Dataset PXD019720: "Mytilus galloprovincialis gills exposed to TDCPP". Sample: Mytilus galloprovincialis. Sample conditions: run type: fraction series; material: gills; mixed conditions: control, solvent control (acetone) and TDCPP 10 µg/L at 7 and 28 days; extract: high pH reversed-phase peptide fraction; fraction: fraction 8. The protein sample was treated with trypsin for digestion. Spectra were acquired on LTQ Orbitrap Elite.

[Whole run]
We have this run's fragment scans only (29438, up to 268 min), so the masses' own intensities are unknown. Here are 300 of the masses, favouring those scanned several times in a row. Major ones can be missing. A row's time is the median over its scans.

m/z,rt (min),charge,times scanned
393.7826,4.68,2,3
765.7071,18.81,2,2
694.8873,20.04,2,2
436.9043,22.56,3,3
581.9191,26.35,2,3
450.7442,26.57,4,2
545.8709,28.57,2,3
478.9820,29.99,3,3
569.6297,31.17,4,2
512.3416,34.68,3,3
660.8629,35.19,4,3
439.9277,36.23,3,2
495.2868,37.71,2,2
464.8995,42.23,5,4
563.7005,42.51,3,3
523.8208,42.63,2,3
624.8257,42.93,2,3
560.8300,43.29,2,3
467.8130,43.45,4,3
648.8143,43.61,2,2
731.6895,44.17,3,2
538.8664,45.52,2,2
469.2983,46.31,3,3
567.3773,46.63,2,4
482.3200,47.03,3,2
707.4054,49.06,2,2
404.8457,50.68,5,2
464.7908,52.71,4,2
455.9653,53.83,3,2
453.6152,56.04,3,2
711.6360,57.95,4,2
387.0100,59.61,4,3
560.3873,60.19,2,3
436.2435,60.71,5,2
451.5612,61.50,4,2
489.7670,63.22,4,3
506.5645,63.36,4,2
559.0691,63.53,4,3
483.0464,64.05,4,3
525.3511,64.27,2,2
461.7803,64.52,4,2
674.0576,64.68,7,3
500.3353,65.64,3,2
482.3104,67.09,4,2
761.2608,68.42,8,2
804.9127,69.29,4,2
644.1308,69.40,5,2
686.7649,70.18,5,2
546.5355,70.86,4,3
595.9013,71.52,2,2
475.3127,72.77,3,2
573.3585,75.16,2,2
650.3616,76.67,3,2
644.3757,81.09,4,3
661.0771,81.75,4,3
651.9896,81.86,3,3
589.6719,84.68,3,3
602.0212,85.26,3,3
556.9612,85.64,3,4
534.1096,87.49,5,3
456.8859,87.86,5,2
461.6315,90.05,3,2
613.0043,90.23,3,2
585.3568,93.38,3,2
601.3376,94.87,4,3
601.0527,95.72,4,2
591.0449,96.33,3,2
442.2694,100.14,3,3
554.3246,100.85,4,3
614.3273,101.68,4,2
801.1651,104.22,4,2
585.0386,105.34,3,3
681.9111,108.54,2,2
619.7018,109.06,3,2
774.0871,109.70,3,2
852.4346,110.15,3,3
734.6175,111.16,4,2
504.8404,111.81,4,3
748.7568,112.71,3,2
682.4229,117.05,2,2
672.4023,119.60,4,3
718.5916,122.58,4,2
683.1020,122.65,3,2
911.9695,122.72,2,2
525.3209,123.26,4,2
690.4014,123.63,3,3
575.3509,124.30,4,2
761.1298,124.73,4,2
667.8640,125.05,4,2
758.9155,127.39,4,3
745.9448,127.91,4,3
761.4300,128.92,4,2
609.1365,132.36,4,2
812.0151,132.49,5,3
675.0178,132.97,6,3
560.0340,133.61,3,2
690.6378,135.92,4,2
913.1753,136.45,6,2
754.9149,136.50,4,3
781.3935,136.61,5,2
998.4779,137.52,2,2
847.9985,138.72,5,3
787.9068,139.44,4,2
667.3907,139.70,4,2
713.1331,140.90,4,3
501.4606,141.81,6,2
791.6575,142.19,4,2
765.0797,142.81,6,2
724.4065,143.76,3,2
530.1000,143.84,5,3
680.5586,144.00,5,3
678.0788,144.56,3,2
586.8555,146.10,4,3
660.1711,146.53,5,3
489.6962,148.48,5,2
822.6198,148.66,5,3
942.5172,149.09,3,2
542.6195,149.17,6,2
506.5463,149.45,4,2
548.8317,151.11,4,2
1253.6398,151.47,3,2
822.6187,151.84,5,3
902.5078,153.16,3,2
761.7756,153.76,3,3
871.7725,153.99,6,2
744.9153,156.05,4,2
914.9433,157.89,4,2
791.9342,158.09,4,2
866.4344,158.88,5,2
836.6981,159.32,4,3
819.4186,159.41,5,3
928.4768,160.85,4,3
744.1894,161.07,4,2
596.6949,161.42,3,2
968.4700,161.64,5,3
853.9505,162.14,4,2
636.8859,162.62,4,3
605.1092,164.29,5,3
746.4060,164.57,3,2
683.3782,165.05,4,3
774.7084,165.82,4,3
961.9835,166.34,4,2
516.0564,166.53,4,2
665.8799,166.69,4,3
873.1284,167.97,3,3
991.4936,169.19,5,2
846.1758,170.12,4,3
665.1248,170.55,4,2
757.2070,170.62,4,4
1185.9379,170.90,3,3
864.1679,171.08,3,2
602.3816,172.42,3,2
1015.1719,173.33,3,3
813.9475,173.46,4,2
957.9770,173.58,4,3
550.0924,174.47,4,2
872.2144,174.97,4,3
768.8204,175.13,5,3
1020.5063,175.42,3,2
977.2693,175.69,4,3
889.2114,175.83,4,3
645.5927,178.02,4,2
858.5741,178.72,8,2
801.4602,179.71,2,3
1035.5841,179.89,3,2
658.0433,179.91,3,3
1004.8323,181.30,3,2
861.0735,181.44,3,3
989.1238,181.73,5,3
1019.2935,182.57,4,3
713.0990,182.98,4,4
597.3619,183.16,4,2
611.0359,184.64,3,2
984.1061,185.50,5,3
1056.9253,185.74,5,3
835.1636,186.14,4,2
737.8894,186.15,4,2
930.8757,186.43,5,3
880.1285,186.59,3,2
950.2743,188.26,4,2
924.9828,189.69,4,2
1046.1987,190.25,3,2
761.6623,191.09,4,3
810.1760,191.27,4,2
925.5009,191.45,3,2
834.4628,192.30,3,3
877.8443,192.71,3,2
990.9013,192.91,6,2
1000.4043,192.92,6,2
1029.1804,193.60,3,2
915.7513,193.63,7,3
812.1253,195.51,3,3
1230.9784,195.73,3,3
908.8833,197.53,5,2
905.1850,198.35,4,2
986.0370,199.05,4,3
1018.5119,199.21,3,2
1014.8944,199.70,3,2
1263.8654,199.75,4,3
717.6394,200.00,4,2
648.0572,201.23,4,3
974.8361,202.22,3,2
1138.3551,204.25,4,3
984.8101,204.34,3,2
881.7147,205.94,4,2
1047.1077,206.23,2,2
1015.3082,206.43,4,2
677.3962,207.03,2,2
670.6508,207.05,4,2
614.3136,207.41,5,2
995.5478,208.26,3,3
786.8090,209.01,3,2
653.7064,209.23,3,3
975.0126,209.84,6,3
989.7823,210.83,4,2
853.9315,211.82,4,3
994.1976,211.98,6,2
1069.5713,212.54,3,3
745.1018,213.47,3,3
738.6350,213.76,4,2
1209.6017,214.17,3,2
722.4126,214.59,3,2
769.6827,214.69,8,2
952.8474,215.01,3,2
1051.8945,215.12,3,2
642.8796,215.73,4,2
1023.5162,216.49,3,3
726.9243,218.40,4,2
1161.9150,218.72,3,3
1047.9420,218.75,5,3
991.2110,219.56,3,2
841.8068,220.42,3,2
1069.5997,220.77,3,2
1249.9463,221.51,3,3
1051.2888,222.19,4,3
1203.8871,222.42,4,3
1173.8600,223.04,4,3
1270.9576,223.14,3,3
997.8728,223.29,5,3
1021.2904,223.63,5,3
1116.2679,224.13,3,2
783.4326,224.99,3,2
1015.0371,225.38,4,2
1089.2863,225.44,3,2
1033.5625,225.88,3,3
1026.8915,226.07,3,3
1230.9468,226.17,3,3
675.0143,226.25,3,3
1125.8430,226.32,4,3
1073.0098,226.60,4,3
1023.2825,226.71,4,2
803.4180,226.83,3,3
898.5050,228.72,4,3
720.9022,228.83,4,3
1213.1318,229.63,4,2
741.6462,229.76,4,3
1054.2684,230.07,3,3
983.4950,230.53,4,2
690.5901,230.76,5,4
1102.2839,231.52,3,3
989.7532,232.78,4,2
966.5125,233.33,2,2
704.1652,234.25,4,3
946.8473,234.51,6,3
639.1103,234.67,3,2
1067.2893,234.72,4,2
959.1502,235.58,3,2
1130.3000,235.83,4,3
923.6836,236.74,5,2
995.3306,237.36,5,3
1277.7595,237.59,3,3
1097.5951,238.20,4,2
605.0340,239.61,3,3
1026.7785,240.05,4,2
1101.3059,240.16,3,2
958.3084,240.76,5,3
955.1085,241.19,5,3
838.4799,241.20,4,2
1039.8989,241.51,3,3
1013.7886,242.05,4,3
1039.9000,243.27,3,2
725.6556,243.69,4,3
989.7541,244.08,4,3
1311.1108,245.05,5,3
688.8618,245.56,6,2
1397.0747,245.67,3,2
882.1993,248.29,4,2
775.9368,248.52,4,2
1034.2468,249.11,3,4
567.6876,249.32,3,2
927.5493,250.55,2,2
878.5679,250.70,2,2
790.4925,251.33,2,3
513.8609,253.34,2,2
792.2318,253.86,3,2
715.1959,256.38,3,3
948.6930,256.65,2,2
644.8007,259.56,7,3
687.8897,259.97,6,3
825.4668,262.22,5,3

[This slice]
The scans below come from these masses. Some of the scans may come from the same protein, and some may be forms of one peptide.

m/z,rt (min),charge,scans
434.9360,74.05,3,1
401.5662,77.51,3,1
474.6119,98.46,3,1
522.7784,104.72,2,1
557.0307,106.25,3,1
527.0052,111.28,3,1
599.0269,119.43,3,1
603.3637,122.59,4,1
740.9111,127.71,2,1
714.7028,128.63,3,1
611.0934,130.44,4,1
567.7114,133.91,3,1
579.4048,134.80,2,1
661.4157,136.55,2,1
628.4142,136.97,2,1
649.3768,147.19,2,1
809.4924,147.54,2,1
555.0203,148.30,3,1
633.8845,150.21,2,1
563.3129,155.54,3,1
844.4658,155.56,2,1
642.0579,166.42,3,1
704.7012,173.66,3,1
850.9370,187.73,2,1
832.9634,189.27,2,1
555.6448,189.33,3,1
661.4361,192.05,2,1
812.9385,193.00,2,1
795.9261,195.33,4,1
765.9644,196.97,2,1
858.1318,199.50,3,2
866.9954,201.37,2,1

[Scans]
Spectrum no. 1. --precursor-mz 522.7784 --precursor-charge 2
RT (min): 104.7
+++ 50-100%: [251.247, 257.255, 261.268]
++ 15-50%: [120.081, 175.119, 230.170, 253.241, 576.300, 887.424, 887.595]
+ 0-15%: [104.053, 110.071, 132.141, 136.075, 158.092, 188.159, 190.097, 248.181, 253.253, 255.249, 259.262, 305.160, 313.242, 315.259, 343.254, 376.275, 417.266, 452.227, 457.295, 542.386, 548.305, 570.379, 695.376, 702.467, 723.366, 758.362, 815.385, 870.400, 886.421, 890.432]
Ion assignments:
imm(M) 104.053
imm(F) 120.081
y1-NH3+ 158.092
y1+ 175.119
whole tag 230.170
y2-NH3+ 305.160
a3+ 417.266
y3-NH3+ 452.227
a4+ 548.305
b4+ 576.300
a5+ 695.376
b5+ 723.366
y6+ 758.362
Plausible peptides:
  (tmt)-GSAMFFR (almost certain, 98%)

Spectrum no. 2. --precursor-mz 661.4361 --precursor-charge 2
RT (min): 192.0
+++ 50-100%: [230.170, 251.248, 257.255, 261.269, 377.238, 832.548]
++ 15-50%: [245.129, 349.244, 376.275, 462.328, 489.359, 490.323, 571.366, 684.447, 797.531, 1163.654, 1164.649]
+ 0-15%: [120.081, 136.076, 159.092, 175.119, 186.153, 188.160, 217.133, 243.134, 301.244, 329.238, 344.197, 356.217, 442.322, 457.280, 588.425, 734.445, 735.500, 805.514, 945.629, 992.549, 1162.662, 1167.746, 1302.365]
Ion assignments:
imm(F) 120.081
whole tag 230.170
int(PFV) 344.197
a1+ 349.244
y1+ 376.275
b1+ 377.238
int(LPFV) 457.280
a2+ 462.328
y2+ 489.359
b2+ 490.323
y3+ 588.425
b4+ 734.445
y4+ 735.500
y5+ 832.548
y6+ 945.629
Plausible peptides:
  (tmt)-FLPFVLK(tmt) (almost certain, 99%)

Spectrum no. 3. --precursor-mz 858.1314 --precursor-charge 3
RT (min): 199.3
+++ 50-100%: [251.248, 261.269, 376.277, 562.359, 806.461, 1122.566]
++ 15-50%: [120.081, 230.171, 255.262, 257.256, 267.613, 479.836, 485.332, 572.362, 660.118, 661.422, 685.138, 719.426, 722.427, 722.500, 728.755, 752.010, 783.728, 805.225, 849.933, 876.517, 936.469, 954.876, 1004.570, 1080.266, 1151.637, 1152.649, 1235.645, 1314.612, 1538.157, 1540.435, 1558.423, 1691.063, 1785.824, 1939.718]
Ion assignments:
imm(F) 120.081
whole tag 230.171
y1+ 376.277
b3+ 485.332
y2+ 562.359
b4+ 572.362
y3+ 661.422
b5+ 719.426
b6+ 806.461
y5+ 876.517
y7+ 1004.570
b9+ 1122.566
y8+ 1151.637
y8+ M+1 1152.649
b10+ 1235.645
Plausible peptides:
  (tmt)-AALSFSSNDISVFGASQVWK(tmt) (almost certain, 99%)

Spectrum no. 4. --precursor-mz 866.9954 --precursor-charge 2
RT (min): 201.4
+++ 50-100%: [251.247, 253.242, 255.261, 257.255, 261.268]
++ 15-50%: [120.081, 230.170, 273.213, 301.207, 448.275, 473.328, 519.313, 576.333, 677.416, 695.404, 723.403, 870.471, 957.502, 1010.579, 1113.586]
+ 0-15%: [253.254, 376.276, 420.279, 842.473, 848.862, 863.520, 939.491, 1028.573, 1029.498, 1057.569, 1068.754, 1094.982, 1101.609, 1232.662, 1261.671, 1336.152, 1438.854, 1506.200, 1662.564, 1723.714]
Ion assignments:
imm(F) 120.081
whole tag 230.170
a1+ 273.213
b1+ 301.207
y1+ 376.276
a2+ 420.279
b2+ 448.275
y2+ 473.328
b3+ 519.313
b4+ 576.333
y4+ 677.416
a5+ 695.404
b5+ 723.403
a6+ 842.473
y6+ 863.520
b6+ 870.471
b7-H2O+ 939.491
b7+ 957.502
y7+ 1010.579
b9+ 1113.586
Plausible peptides:
  (tmt)-AFAGFFSVGFPK(tmt) (almost certain, 99%)

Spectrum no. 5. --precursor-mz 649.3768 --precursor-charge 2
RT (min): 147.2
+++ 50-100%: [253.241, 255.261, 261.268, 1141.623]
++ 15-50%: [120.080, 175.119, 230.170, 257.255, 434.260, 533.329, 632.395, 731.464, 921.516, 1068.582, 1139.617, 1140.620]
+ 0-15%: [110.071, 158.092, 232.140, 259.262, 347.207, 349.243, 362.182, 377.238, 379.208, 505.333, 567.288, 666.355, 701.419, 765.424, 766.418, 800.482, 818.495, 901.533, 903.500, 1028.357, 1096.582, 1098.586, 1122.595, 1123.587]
Ion assignments:
imm(F) 120.080
y1-NH3+ 158.092
y1+ 175.119
whole tag 230.170
y2+ 232.140
a1+ 349.243
y3-NH3+ 362.182
b1+ 377.238
y3+ 379.208
b2+ 434.260
a3+ 505.333
b3+ 533.329
y5+ 567.288
b4+ 632.395
y6+ 666.355
b5+ 731.464
y7+ 765.424
b6-H2O+ 800.482
b6+ 818.495
b7-H2O+ 901.533
y9-H2O+ 903.500
y9+ 921.516
Plausible peptides:
  (tmt)-FGVVVSTFGR (almost certain, 99%)

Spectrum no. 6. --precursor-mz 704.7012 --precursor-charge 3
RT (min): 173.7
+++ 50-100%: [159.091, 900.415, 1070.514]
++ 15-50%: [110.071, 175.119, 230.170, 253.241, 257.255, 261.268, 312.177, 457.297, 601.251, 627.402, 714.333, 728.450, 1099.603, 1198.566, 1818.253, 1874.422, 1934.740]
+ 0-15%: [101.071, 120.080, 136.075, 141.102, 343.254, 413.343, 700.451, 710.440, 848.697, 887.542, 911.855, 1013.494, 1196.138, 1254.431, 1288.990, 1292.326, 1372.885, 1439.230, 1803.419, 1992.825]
Ion assignments:
imm(Q) 101.071
imm(H) 110.071
imm(W) 159.091
y1+ 175.119
whole tag 230.170
y2+ 312.177
b1+ 343.254
b2+ 457.297
y4+ 601.251
b4+ 627.402
a5+ 700.451
b5-H2O+ 710.440
y5+ 714.333
b5+ 728.450
y6+ 900.415
y7+ 1013.494
y8+ 1070.514
b8+ 1099.603
y9+ 1198.566
Plausible peptides:
  (tmt)-LNLGTWQGIWLC(cam)EHR (highly likely, 90%)

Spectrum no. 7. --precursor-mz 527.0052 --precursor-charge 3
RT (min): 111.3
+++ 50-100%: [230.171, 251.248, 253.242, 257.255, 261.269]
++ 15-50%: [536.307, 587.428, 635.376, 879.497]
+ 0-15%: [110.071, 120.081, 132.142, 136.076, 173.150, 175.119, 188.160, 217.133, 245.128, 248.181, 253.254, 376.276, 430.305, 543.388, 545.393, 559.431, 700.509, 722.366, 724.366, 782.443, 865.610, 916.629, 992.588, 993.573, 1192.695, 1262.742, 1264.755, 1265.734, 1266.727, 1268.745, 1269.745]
Ion assignments:
imm(F) 120.081
whole tag 230.171
y1+ 376.276
y2+ 536.307
a1+ 559.431
b1+ 587.428
y3+ 635.376
b2+ 700.509
y4+ 782.443
y5+ 879.497
y6+ 992.588
Plausible peptides:
  (tmt)-K(tmt)LPFVC(cam)K(tmt) (almost certain, 99%)

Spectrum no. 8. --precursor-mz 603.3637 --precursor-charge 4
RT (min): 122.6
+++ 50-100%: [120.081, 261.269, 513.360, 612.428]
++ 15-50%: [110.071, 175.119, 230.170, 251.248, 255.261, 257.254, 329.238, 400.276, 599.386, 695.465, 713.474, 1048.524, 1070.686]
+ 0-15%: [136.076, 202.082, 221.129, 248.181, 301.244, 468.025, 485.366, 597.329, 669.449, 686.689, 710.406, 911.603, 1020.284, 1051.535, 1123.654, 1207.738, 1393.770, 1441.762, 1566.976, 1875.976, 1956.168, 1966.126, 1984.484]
Ion assignments:
imm(H) 110.071
imm(F) 120.081
y1+ 175.119
int(NS) 202.082
whole tag 230.170
a1+ 301.244
b1+ 329.238
b2+ 400.276
a3+ 485.366
b3+ 513.360
y5+ 599.386
b4+ 612.428
int(K(tmt)PTL) 669.449
b5-H2O+ 695.465
b5+ 713.474
y7+ 1070.686
y8+ 1207.738
Plausible peptides:
  (tmt)-VALVTFNSAAHNK(tmt)PTLIR (almost certain, 99%)

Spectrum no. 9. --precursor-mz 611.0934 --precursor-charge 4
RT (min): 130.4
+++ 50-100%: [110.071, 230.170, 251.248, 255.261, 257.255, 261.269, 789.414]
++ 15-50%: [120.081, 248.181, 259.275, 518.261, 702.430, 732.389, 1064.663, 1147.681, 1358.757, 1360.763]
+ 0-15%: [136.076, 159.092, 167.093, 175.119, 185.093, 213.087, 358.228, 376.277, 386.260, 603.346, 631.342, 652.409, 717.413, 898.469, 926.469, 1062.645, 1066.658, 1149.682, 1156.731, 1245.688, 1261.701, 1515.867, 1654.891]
Ion assignments:
imm(H) 110.071
imm(F) 120.081
y1+ 175.119
whole tag 230.170
b1+ 358.228
b2+ 518.261
a3+ 603.346
b3+ 631.342
y9++ 652.409
y6+ 702.430
int(DFPK(tmt)) 717.413
b4+ 732.389
b5+ 789.414
b6+ 926.469
y8+ 1156.731
y11+ 1515.867
Plausible peptides:
  (tmt)-QC(cam)ITGHPDFPK(tmt)PGILFR (almost certain, 99%)

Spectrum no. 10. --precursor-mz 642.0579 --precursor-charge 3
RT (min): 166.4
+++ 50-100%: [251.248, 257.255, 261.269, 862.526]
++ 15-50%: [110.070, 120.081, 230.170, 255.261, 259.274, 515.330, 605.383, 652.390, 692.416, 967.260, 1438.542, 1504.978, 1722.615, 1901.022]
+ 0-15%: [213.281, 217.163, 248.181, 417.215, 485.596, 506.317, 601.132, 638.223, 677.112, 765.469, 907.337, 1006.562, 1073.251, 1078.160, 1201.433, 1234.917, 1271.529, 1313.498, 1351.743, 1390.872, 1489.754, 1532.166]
Ion assignments:
imm(H) 110.070
whole tag 230.170
b2+ 506.317
y5+ 515.330
b3+ 605.383
y6+ 652.390
b4+ 692.416
y7+ 765.469
b6+ 862.526
Plausible peptides:
  (tmt)-YLVSIGVTPLHVLGAR (highly likely, 90%)

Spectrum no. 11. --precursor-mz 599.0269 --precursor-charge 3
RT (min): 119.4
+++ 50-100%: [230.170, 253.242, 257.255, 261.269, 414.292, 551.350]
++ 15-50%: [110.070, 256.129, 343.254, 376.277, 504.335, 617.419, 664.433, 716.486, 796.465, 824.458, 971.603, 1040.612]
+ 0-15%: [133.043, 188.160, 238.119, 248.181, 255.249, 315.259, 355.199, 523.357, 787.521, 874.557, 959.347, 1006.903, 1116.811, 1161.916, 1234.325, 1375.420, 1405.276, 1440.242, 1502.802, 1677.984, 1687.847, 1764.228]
Ion assignments:
imm(H) 110.070
imm(C(cam)) 133.043
whole tag 230.170
int(PSA-H2O) 238.119
int(PSA) 256.129
a1+ 315.259
b1+ 343.254
int(PSAV) 355.199
y1+ 376.277
b2+ 414.292
y2+ 504.335
a3+ 523.357
b3+ 551.350
y3+ 617.419
b4+ 664.433
y4+ 716.486
y5+ 787.521
a5+ 796.465
b5+ 824.458
y6+ 874.557
y7+ 971.603
Plausible peptides:
  (tmt)-LAHLC(cam)PSAVLQK(tmt) (almost certain, 99%)

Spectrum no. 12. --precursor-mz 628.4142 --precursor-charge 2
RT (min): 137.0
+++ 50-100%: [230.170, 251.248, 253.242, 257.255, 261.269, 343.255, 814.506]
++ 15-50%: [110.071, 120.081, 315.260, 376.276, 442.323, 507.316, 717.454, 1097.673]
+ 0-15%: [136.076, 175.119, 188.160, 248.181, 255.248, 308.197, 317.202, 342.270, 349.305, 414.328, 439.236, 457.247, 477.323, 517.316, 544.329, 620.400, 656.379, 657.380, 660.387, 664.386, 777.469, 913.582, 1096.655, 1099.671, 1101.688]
Ion assignments:
whole tag 230.170
int(PPI) 308.197
a1+ 315.260
b1+ 343.255
y1+ 376.276
a2+ 414.328
int(PPIM) 439.236
b2+ 442.323
y2+ 507.316
y3+ 620.400
y4+ 717.454
y5+ 814.506
y6+ 913.582
Plausible peptides:
  (tmt)-IVPPIMK(tmt) (highly likely, 90%)

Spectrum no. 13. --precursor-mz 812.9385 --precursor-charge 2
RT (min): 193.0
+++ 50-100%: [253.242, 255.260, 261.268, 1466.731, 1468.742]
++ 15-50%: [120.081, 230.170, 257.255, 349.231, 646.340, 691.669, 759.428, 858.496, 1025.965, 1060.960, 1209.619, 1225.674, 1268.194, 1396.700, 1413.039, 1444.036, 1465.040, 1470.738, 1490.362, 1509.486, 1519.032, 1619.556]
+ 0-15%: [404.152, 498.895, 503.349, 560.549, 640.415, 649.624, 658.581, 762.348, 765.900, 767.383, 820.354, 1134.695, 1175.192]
Ion assignments:
imm(F) 120.081
whole tag 230.170
b3+ 646.340
b4+ 759.428
y7+ 767.383
b5+ 858.496
y11+ 1209.619
Plausible peptides:
  (tmt)-WTEIVPFGSFGR (highly likely, 90%)

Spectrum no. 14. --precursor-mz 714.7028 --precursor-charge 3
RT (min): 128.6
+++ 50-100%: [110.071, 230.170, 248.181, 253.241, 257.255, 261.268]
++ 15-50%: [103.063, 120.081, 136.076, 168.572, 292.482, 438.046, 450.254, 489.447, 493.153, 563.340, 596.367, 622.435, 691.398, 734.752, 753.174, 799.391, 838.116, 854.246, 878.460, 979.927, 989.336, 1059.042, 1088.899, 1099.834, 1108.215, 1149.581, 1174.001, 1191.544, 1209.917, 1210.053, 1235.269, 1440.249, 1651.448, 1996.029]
Ion assignments:
imm(H) 110.071
imm(F) 120.081
imm(Y) 136.076
whole tag 230.170
b2+ 450.254
b3+ 563.340
b4+ 691.398
y7+ 799.391
y10+ 1191.544
Plausible peptides:
  (tmt)-GYIQFITQYQHSSGQR (highly likely, 90%)

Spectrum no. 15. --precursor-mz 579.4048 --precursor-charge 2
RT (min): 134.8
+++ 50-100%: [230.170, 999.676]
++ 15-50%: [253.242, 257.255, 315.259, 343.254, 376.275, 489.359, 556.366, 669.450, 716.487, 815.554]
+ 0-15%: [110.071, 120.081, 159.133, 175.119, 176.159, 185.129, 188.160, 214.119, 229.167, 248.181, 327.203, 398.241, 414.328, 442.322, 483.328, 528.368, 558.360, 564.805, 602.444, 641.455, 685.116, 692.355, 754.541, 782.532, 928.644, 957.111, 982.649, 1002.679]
Ion assignments:
whole tag 230.170
a1+ 315.259
int(VGIG) 327.203
b1+ 343.254
y1+ 376.275
a2+ 414.328
b2+ 442.322
y2+ 489.359
y3-H2O+ 528.368
y4-H2O+ 641.455
b5+ 669.450
y5+ 716.487
a6+ 754.541
b6+ 782.532
y6+ 815.554
Plausible peptides:
  (tmt)-IVGIGLK(tmt) (about even, 50%)
  (tmt)-IVGGILK(tmt) (less likely, 25%)
The order of two neighbouring residues is in doubt.

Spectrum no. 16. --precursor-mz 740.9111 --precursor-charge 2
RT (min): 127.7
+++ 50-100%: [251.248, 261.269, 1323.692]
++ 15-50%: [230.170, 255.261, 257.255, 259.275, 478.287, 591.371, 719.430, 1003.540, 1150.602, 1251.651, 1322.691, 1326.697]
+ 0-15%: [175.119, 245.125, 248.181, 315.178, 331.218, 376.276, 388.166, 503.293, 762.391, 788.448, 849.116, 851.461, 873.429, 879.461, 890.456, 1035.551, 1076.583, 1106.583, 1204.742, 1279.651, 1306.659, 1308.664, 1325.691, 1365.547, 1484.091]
Ion assignments:
y1+ 175.119
whole tag 230.170
y2-NH3+ 245.125
b1+ 331.218
int(QC(cam)V) 388.166
b2+ 478.287
y5+ 503.293
b3+ 591.371
b4+ 719.430
y7+ 762.391
a5+ 851.461
y8-NH3+ 873.429
b5+ 879.461
y8+ 890.456
y9+ 1003.540
b7+ 1035.551
b8+ 1106.583
y10+ 1150.602
Plausible peptides:
  (tmt)-TFIQC(cam)VGAISR (almost certain, 99%)

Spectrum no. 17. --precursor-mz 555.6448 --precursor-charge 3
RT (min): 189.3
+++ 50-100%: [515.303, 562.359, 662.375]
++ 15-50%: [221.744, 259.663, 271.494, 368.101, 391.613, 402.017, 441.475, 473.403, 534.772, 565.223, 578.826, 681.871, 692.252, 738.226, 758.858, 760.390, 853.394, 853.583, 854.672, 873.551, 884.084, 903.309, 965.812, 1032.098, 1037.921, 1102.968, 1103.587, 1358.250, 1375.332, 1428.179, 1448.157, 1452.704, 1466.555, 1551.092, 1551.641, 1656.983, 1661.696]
Ion assignments:
b3+ 515.303
y2+ 562.359
b4+ 662.375
b8+ 1103.587
Plausible peptides:
  (tmt)-GLDFPASWWK(tmt) (highly likely, 90%)

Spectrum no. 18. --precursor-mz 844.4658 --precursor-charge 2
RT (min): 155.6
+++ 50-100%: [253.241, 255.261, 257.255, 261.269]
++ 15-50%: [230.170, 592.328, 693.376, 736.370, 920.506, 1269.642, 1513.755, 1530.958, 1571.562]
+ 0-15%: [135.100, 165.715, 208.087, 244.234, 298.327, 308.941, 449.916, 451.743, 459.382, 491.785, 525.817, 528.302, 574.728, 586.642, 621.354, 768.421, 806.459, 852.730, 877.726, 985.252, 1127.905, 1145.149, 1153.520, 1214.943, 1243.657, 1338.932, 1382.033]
Ion assignments:
whole tag 230.170
b3+ 592.328
y3+ 621.354
b4+ 693.376
y4+ 768.421
b5+ 806.459
b6+ 920.506
y8+ 1243.657
Plausible peptides:
  (tmt)-NTFTLNFNMK(tmt) (highly likely, 90%)

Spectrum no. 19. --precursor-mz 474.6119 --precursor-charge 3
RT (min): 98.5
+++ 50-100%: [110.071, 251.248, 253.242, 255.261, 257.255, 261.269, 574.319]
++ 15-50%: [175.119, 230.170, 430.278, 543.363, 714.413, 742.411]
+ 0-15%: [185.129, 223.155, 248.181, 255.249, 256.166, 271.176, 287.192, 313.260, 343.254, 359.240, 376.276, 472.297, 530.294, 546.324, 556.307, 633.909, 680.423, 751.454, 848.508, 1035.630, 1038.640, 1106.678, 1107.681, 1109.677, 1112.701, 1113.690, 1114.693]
Ion assignments:
imm(H) 110.071
y1+ 175.119
whole tag 230.170
int(IAA) 256.166
y2-NH3+ 271.176
b1+ 287.192
y3+ 359.240
y4+ 430.278
y5+ 543.363
a3+ 546.324
b3-H2O+ 556.307
b3+ 574.319
y6+ 680.423
a5+ 714.413
b5+ 742.411
y7+ 751.454
y8+ 848.508
Plausible peptides:
  (tmt)-GWTPAHIAAIR (almost certain, 99%)

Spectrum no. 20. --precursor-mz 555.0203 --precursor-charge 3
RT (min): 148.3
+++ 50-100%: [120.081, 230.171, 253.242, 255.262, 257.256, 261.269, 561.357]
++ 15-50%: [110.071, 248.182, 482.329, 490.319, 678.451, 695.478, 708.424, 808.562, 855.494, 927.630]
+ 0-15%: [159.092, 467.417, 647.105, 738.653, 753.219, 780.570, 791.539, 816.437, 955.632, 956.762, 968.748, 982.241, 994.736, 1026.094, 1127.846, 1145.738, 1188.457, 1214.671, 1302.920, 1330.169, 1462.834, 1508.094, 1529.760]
Ion assignments:
imm(F) 120.081
whole tag 230.171
b2-NH3+ 482.329
y2+ 490.319
y3+ 561.357
b4-NH3+ 678.451
b4+ 695.478
y4+ 708.424
a5+ 780.570
b5-NH3+ 791.539
b5+ 808.562
y5+ 855.494
a6+ 927.630
b6+ 955.632
Plausible peptides:
  (tmt)-RIPVLFFANK(tmt) (almost certain, 99%)

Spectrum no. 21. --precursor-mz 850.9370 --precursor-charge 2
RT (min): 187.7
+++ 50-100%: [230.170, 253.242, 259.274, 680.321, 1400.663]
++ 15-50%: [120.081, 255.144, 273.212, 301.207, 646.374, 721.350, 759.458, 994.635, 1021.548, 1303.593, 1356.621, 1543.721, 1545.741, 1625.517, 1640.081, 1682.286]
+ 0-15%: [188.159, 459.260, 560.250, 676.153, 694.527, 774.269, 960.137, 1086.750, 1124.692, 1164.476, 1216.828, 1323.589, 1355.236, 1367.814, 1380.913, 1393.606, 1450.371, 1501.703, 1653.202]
Ion assignments:
imm(F) 120.081
whole tag 230.170
y2-NH3+ 255.144
a1+ 273.212
b1+ 301.207
int(PTFL) 459.260
b4+ 646.374
y5+ 680.321
int(PTFLFD) 721.350
b5+ 759.458
b7+ 1021.548
y11+ 1400.663
Plausible peptides:
  (tmt)-APTFLFDFC(cam)TPR (highly likely, 90%)

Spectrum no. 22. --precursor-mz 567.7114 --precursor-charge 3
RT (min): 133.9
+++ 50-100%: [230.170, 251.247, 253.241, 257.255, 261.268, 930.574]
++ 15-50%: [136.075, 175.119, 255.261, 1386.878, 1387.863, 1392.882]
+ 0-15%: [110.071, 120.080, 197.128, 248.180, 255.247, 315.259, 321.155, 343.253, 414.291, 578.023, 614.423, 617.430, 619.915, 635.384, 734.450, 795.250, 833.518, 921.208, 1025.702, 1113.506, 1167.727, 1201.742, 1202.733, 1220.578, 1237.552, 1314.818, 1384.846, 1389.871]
Ion assignments:
imm(Y) 136.075
y1+ 175.119
whole tag 230.170
a1+ 315.259
y2-NH3+ 321.155
b1+ 343.253
b2+ 414.291
y5+ 635.384
y6+ 734.450
y7+ 833.518
y8+ 930.574
Plausible peptides:
  (tmt)-IAK(tmt)PVVLAIYR (almost certain, 99%)

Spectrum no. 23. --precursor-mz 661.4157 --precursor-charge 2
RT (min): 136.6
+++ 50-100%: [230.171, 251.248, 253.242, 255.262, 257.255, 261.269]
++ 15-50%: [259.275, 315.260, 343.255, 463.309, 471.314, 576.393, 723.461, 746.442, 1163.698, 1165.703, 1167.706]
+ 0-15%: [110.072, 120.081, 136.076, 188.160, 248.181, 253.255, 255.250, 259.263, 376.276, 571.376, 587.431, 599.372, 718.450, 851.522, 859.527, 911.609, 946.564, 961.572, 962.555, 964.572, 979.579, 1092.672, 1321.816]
Ion assignments:
imm(F) 120.081
whole tag 230.171
a1+ 315.260
b1+ 343.255
y1+ 376.276
y2+ 463.309
b2+ 471.314
a3+ 571.376
y3+ 576.393
b3+ 599.372
a4+ 718.450
y4+ 723.461
b4+ 746.442
y5+ 851.522
b5+ 859.527
b6+ 946.564
y6-H2O+ 961.572
y6-NH3+ 962.555
y6+ 979.579
Plausible peptides:
  (tmt)-IQQFLSK(tmt) (almost certain, 98%)

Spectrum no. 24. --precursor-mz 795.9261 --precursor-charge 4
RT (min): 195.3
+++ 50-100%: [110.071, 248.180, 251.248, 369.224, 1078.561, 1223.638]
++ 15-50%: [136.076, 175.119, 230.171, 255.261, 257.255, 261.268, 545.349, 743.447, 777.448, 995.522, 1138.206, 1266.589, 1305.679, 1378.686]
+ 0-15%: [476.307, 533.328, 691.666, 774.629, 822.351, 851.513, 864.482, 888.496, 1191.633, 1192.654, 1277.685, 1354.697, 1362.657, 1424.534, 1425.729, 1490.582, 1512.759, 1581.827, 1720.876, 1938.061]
Ion assignments: -
Plausible peptides: no peptide assigned

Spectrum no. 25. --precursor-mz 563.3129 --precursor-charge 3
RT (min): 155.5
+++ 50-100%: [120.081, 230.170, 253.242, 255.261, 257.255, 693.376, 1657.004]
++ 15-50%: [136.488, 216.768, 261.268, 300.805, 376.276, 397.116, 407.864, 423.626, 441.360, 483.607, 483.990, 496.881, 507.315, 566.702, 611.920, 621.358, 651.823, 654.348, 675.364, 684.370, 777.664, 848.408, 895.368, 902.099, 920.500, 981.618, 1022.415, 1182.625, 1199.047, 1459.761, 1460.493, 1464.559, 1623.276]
Same neutral mass as scan 18, at another charge and at about the same time. Recurring here: scan 18's b4+, b6+ and y3+.
Ion assignments:
imm(F) 120.081
whole tag 230.170
y1+ 376.276
y2+ 507.315
y3+ 621.358
b4-H2O+ 675.364
b4+ 693.376
b6+ 920.500
Plausible peptides:
  (tmt)-NTFTLNFNMK(tmt) (almost certain, 99%)

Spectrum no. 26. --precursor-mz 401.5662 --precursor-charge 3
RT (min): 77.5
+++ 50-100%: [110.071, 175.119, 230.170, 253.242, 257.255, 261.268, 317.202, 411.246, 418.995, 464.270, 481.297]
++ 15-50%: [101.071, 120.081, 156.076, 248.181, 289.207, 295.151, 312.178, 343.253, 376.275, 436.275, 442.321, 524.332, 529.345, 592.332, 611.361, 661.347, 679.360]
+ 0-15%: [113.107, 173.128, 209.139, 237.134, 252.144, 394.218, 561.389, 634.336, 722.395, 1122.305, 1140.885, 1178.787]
Ion assignments:
imm(Q) 101.071
imm(H) 110.071
imm(F) 120.081
y1+ 175.119
int(VH-CO) 209.139
whole tag 230.170
int(VH) 237.134
a1+ 289.207
y2-NH3+ 295.151
y2+ 312.178
b1+ 317.202
y3-NH3+ 394.218
y3+ 411.246
a2+ 436.275
b2+ 464.270
y4+ 524.332
b3+ 592.332
y5+ 611.361
b4-H2O+ 661.347
b4+ 679.360
y6-NH3+ 722.395
Plausible peptides:
  (tmt)-SFQSLVHR (almost certain, 99%)

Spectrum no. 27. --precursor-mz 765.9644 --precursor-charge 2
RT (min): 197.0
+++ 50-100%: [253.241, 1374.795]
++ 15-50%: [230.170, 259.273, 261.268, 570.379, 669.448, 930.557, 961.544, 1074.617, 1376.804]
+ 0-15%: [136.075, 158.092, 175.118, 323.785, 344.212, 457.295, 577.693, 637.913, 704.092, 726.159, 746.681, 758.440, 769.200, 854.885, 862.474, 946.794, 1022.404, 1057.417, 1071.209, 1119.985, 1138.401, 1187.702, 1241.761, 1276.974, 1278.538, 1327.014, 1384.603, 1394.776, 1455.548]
Ion assignments:
y1-NH3+ 158.092
y1+ 175.118
whole tag 230.170
b1+ 344.212
b2+ 457.295
b3+ 570.379
b4+ 669.448
y7+ 862.474
b6+ 930.557
y8+ 961.544
y9+ 1074.617
y10+ 1187.702
Plausible peptides:
  (tmt)-NLLVFNILAER (almost certain, 99%)

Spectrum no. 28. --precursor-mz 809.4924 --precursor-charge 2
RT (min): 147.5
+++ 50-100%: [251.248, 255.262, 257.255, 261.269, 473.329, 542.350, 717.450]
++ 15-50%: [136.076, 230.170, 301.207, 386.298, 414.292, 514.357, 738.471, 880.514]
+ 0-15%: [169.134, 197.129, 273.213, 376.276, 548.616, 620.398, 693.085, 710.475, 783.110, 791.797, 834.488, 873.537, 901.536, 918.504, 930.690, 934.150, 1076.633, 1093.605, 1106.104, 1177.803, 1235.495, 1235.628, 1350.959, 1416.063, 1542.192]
Ion assignments:
imm(Y) 136.076
int(PV-CO) 169.134
int(PV) 197.129
whole tag 230.170
a1+ 273.213
b1+ 301.207
y1+ 376.276
a2+ 386.298
b2+ 414.292
y2+ 473.329
a3+ 514.357
b3+ 542.350
y3+ 620.398
a5+ 710.475
y4+ 717.450
b5+ 738.471
a6+ 873.537
y5+ 880.514
b6+ 901.536
y7+ 1076.633
Plausible peptides:
  (tmt)-ALQPVYPFPK(tmt) (almost certain, 99%)

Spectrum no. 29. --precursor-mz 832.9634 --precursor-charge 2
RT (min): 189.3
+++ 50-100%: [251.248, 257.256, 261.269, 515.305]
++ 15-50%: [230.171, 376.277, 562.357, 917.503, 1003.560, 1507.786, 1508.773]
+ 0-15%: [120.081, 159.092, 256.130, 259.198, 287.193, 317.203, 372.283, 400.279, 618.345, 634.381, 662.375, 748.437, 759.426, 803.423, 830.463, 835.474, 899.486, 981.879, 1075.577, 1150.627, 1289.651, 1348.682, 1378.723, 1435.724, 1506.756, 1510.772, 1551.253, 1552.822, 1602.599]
Same neutral mass as scan 17, at another charge and at about the same time. The peaks in common include that scan's b3+, b4+ and y2+.
Ion assignments:
imm(F) 120.081
imm(W) 159.092
whole tag 230.171
int(PAS) 256.130
a1+ 259.198
b1+ 287.193
a2+ 372.283
y1+ 376.277
b2+ 400.279
b3+ 515.305
y2+ 562.357
a4+ 634.381
b4+ 662.375
y3+ 748.437
b5+ 759.426
b6+ 830.463
y4+ 835.474
b7-H2O+ 899.486
b7+ 917.503
y6+ 1003.560
y7+ 1150.627
b9+ 1289.651
Plausible peptides:
  (tmt)-GLDFPASWWK(tmt) (almost certain, 99%)

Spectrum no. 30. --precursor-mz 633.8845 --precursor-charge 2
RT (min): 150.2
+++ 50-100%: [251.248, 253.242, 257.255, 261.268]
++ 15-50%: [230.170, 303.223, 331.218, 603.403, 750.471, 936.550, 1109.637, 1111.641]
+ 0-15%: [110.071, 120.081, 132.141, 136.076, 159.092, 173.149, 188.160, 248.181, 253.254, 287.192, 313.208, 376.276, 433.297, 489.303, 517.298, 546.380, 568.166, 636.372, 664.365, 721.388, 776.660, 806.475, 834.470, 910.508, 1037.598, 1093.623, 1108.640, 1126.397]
Ion assignments:
imm(F) 120.081
imm(W) 159.092
whole tag 230.170
a1+ 303.223
b1+ 331.218
y1+ 376.276
y2+ 433.297
a2+ 489.303
b2+ 517.298
y3+ 546.380
y4+ 603.403
a3+ 636.372
b3+ 664.365
b4+ 721.388
y5+ 750.471
a5+ 806.475
b5+ 834.470
y6+ 936.550
Plausible peptides:
  (tmt)-TWFGLGK(tmt) (almost certain, 99%)

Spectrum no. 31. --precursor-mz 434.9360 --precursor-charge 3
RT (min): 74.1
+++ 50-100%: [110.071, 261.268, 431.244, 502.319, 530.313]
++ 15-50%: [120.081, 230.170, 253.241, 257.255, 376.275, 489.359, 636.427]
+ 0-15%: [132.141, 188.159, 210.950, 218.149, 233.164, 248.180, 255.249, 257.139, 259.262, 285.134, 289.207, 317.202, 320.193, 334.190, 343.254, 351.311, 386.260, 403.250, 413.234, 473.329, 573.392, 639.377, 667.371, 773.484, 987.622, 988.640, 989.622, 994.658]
Ion assignments:
imm(H) 110.071
imm(F) 120.081
whole tag 230.170
int(HF-CO) 257.139
int(HF) 285.134
a1+ 289.207
b1+ 317.202
b4++ 334.190
y1+ 376.275
a2+ 403.250
b2-H2O+ 413.234
b2+ 431.244
y2+ 489.359
a3+ 502.319
b3+ 530.313
y3+ 636.427
a4+ 639.377
b4+ 667.371
y4+ 773.484
Plausible peptides:
  (tmt)-SNVHFIK(tmt) (almost certain, 99%)

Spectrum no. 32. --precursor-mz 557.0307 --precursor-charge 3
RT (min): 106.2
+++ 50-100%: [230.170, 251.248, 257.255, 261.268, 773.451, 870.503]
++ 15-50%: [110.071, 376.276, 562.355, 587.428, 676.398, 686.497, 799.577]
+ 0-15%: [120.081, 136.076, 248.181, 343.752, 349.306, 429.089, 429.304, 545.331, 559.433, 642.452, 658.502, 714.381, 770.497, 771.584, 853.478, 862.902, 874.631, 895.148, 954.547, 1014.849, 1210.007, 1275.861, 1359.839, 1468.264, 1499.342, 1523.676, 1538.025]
Ion assignments:
whole tag 230.170
b2++ 343.752
y1+ 376.276
y2-NH3+ 545.331
a1+ 559.433
y2+ 562.355
b1+ 587.428
a2+ 658.502
y3+ 676.398
b2+ 686.497
a3+ 771.584
y4+ 773.451
b3+ 799.577
y5-NH3+ 853.478
y5+ 870.503
Plausible peptides:
  (tmt)-K(tmt)VLPPNWK(tmt) (almost certain, 99%)

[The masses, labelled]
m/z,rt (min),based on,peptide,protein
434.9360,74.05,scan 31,(tmt)-SNVHFIK(tmt),Uncharacterized protein (A0A8B6DK78)
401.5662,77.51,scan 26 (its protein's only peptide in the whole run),(tmt)-SFQSLVHR,Uncharacterized protein (A0A8B6CM95) (rests on one peptide)
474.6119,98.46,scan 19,(tmt)-GWTPAHIAAIR,Ankyrin repeat domain-containing protein 42 (A0A8B6BDE4)
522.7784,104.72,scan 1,(tmt)-GSAMFFR,Mitochondrial carrier (A0A8B6CZS1)
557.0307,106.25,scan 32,(tmt)-K(tmt)VLPPNWK(tmt),Small ribosomal subunit protein uS15 (A0A8B6D7T2)
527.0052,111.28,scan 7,(tmt)-K(tmt)LPFVC(cam)K(tmt),Uncharacterized protein (A0A8B6DK78)
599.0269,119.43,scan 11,(tmt)-LAHLC(cam)PSAVLQK(tmt),Cullin-associated NEDD8-dissociated protein 1 (A0A8B6GZC3)
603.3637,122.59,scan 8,(tmt)-VALVTFNSAAHNK(tmt)PTLIR,Cullin-associated NEDD8-dissociated protein 1 (A0A8B6GZC3)
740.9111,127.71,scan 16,(tmt)-TFIQC(cam)VGAISR,Cullin-associated NEDD8-dissociated protein 1 (A0A8B6GZC3)
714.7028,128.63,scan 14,(tmt)-GYIQFITQYQHSSGQR,Protein transport protein SEC23 (A0A8B6BZ28)
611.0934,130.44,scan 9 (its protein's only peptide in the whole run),(tmt)-QC(cam)ITGHPDFPK(tmt)PGILFR,Adenine phosphoribosyltransferase (A0A8B6F1T7) (rests on one peptide)
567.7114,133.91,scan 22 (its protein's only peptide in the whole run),(tmt)-IAK(tmt)PVVLAIYR,EGF-like domain-containing protein (A0A8B6H0Z9) (rests on one peptide)
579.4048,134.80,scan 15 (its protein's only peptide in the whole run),(tmt)-IVGIGLK(tmt) (uncertain),"G8 domain-containing protein (A0A8B6BGH7), if the peptide is right (rests on one peptide)"
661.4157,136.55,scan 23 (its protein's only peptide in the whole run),(tmt)-IQQFLSK(tmt),Ubiquitin-like domain-containing protein (A0A8B6FCP3) (rests on one peptide)
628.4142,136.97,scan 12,(tmt)-IVPPIMK(tmt),Cullin-associated NEDD8-dissociated protein 1 (A0A8B6GZC3)
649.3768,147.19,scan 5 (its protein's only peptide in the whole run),(tmt)-FGVVVSTFGR,Small subunit ribosomal protein S30e (A0A8B6DMY7) (rests on one peptide)
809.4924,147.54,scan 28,(tmt)-ALQPVYPFPK(tmt),LKD-rich protein-1 (A0A0K0YB29)
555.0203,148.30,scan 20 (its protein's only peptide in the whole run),(tmt)-RIPVLFFANK(tmt),ADP-ribosylation factor-like protein 6 (A0A8B6FX86) (rests on one peptide)
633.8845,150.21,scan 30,(tmt)-TWFGLGK(tmt),Mitochondrial carrier (A0A8B6CZS1)
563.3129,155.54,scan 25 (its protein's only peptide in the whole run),(tmt)-NTFTLNFNMK(tmt),Uncharacterized protein (A0A8B6DR16) (rests on one peptide)
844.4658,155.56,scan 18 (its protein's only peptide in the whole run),(tmt)-NTFTLNFNMK(tmt),Uncharacterized protein (A0A8B6DR16) (rests on one peptide)
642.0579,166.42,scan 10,(tmt)-YLVSIGVTPLHVLGAR,Ankyrin repeat domain-containing protein 42 (A0A8B6BDE4)
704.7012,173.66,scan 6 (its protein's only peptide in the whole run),(tmt)-LNLGTWQGIWLC(cam)EHR,Uncharacterized protein (A0A8B6DC63) (rests on one peptide)
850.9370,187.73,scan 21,(tmt)-APTFLFDFC(cam)TPR,Choline/ethanolamine kinase (A0A8B6DRE9)
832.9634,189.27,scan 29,(tmt)-GLDFPASWWK(tmt),EF-hand domain-containing protein (A0A8B6DN95)
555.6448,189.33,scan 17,(tmt)-GLDFPASWWK(tmt),EF-hand domain-containing protein (A0A8B6DN95)
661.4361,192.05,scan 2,(tmt)-FLPFVLK(tmt),Cullin-associated NEDD8-dissociated protein 1 (A0A8B6GZC3)
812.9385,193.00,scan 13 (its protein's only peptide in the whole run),(tmt)-WTEIVPFGSFGR,G domain-containing protein (A0A8B6CJ70) (rests on one peptide)
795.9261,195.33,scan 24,no label,-
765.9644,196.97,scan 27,(tmt)-NLLVFNILAER,Choline/ethanolamine kinase (A0A8B6DRE9)
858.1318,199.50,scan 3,(tmt)-AALSFSSNDISVFGASQVWK(tmt),Matrix metalloproteinase-14 (Membrane-inserted) (A0A8B6GWE8)
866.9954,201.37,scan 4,(tmt)-AFAGFFSVGFPK(tmt),Cytochrome b-c1 complex subunit 8 (A0A8B6EZJ9)

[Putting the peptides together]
- Scans 1 and 30: 2 peptides of Mitochondrial carrier (MGAL_10B090747, A0A8B6CZS1). These scans cover residues 39-45 and 276-282 of its 303 residues.
- Scans 2, 8, 11, 12 and 16: 5 peptides of Cullin-associated NEDD8-dissociated protein 1 (MGAL_10B048999, A0A8B6GZC3). These scans cover residues 185-195, 208-214, 857-863, 996-1013 and 1101-1112 of its 1203 residues.
- Scans 7 and 31: 2 peptides of Uncharacterized protein (MGAL_10B005571, A0A8B6DK78). These scans cover residues 80-86 and 522-528 of its 724 residues.
- Scans 10 and 19: 2 peptides of Ankyrin repeat domain-containing protein 42 (MGAL_10B060146, A0A8B6BDE4). These scans cover residues 79-89 and 196-211 of its 516 residues.
- Scans 21 and 27: 2 peptides of Choline/ethanolamine kinase (MGAL_10B042037, A0A8B6DRE9). These scans cover residues 88-98 and 153-164 of its 200 residues.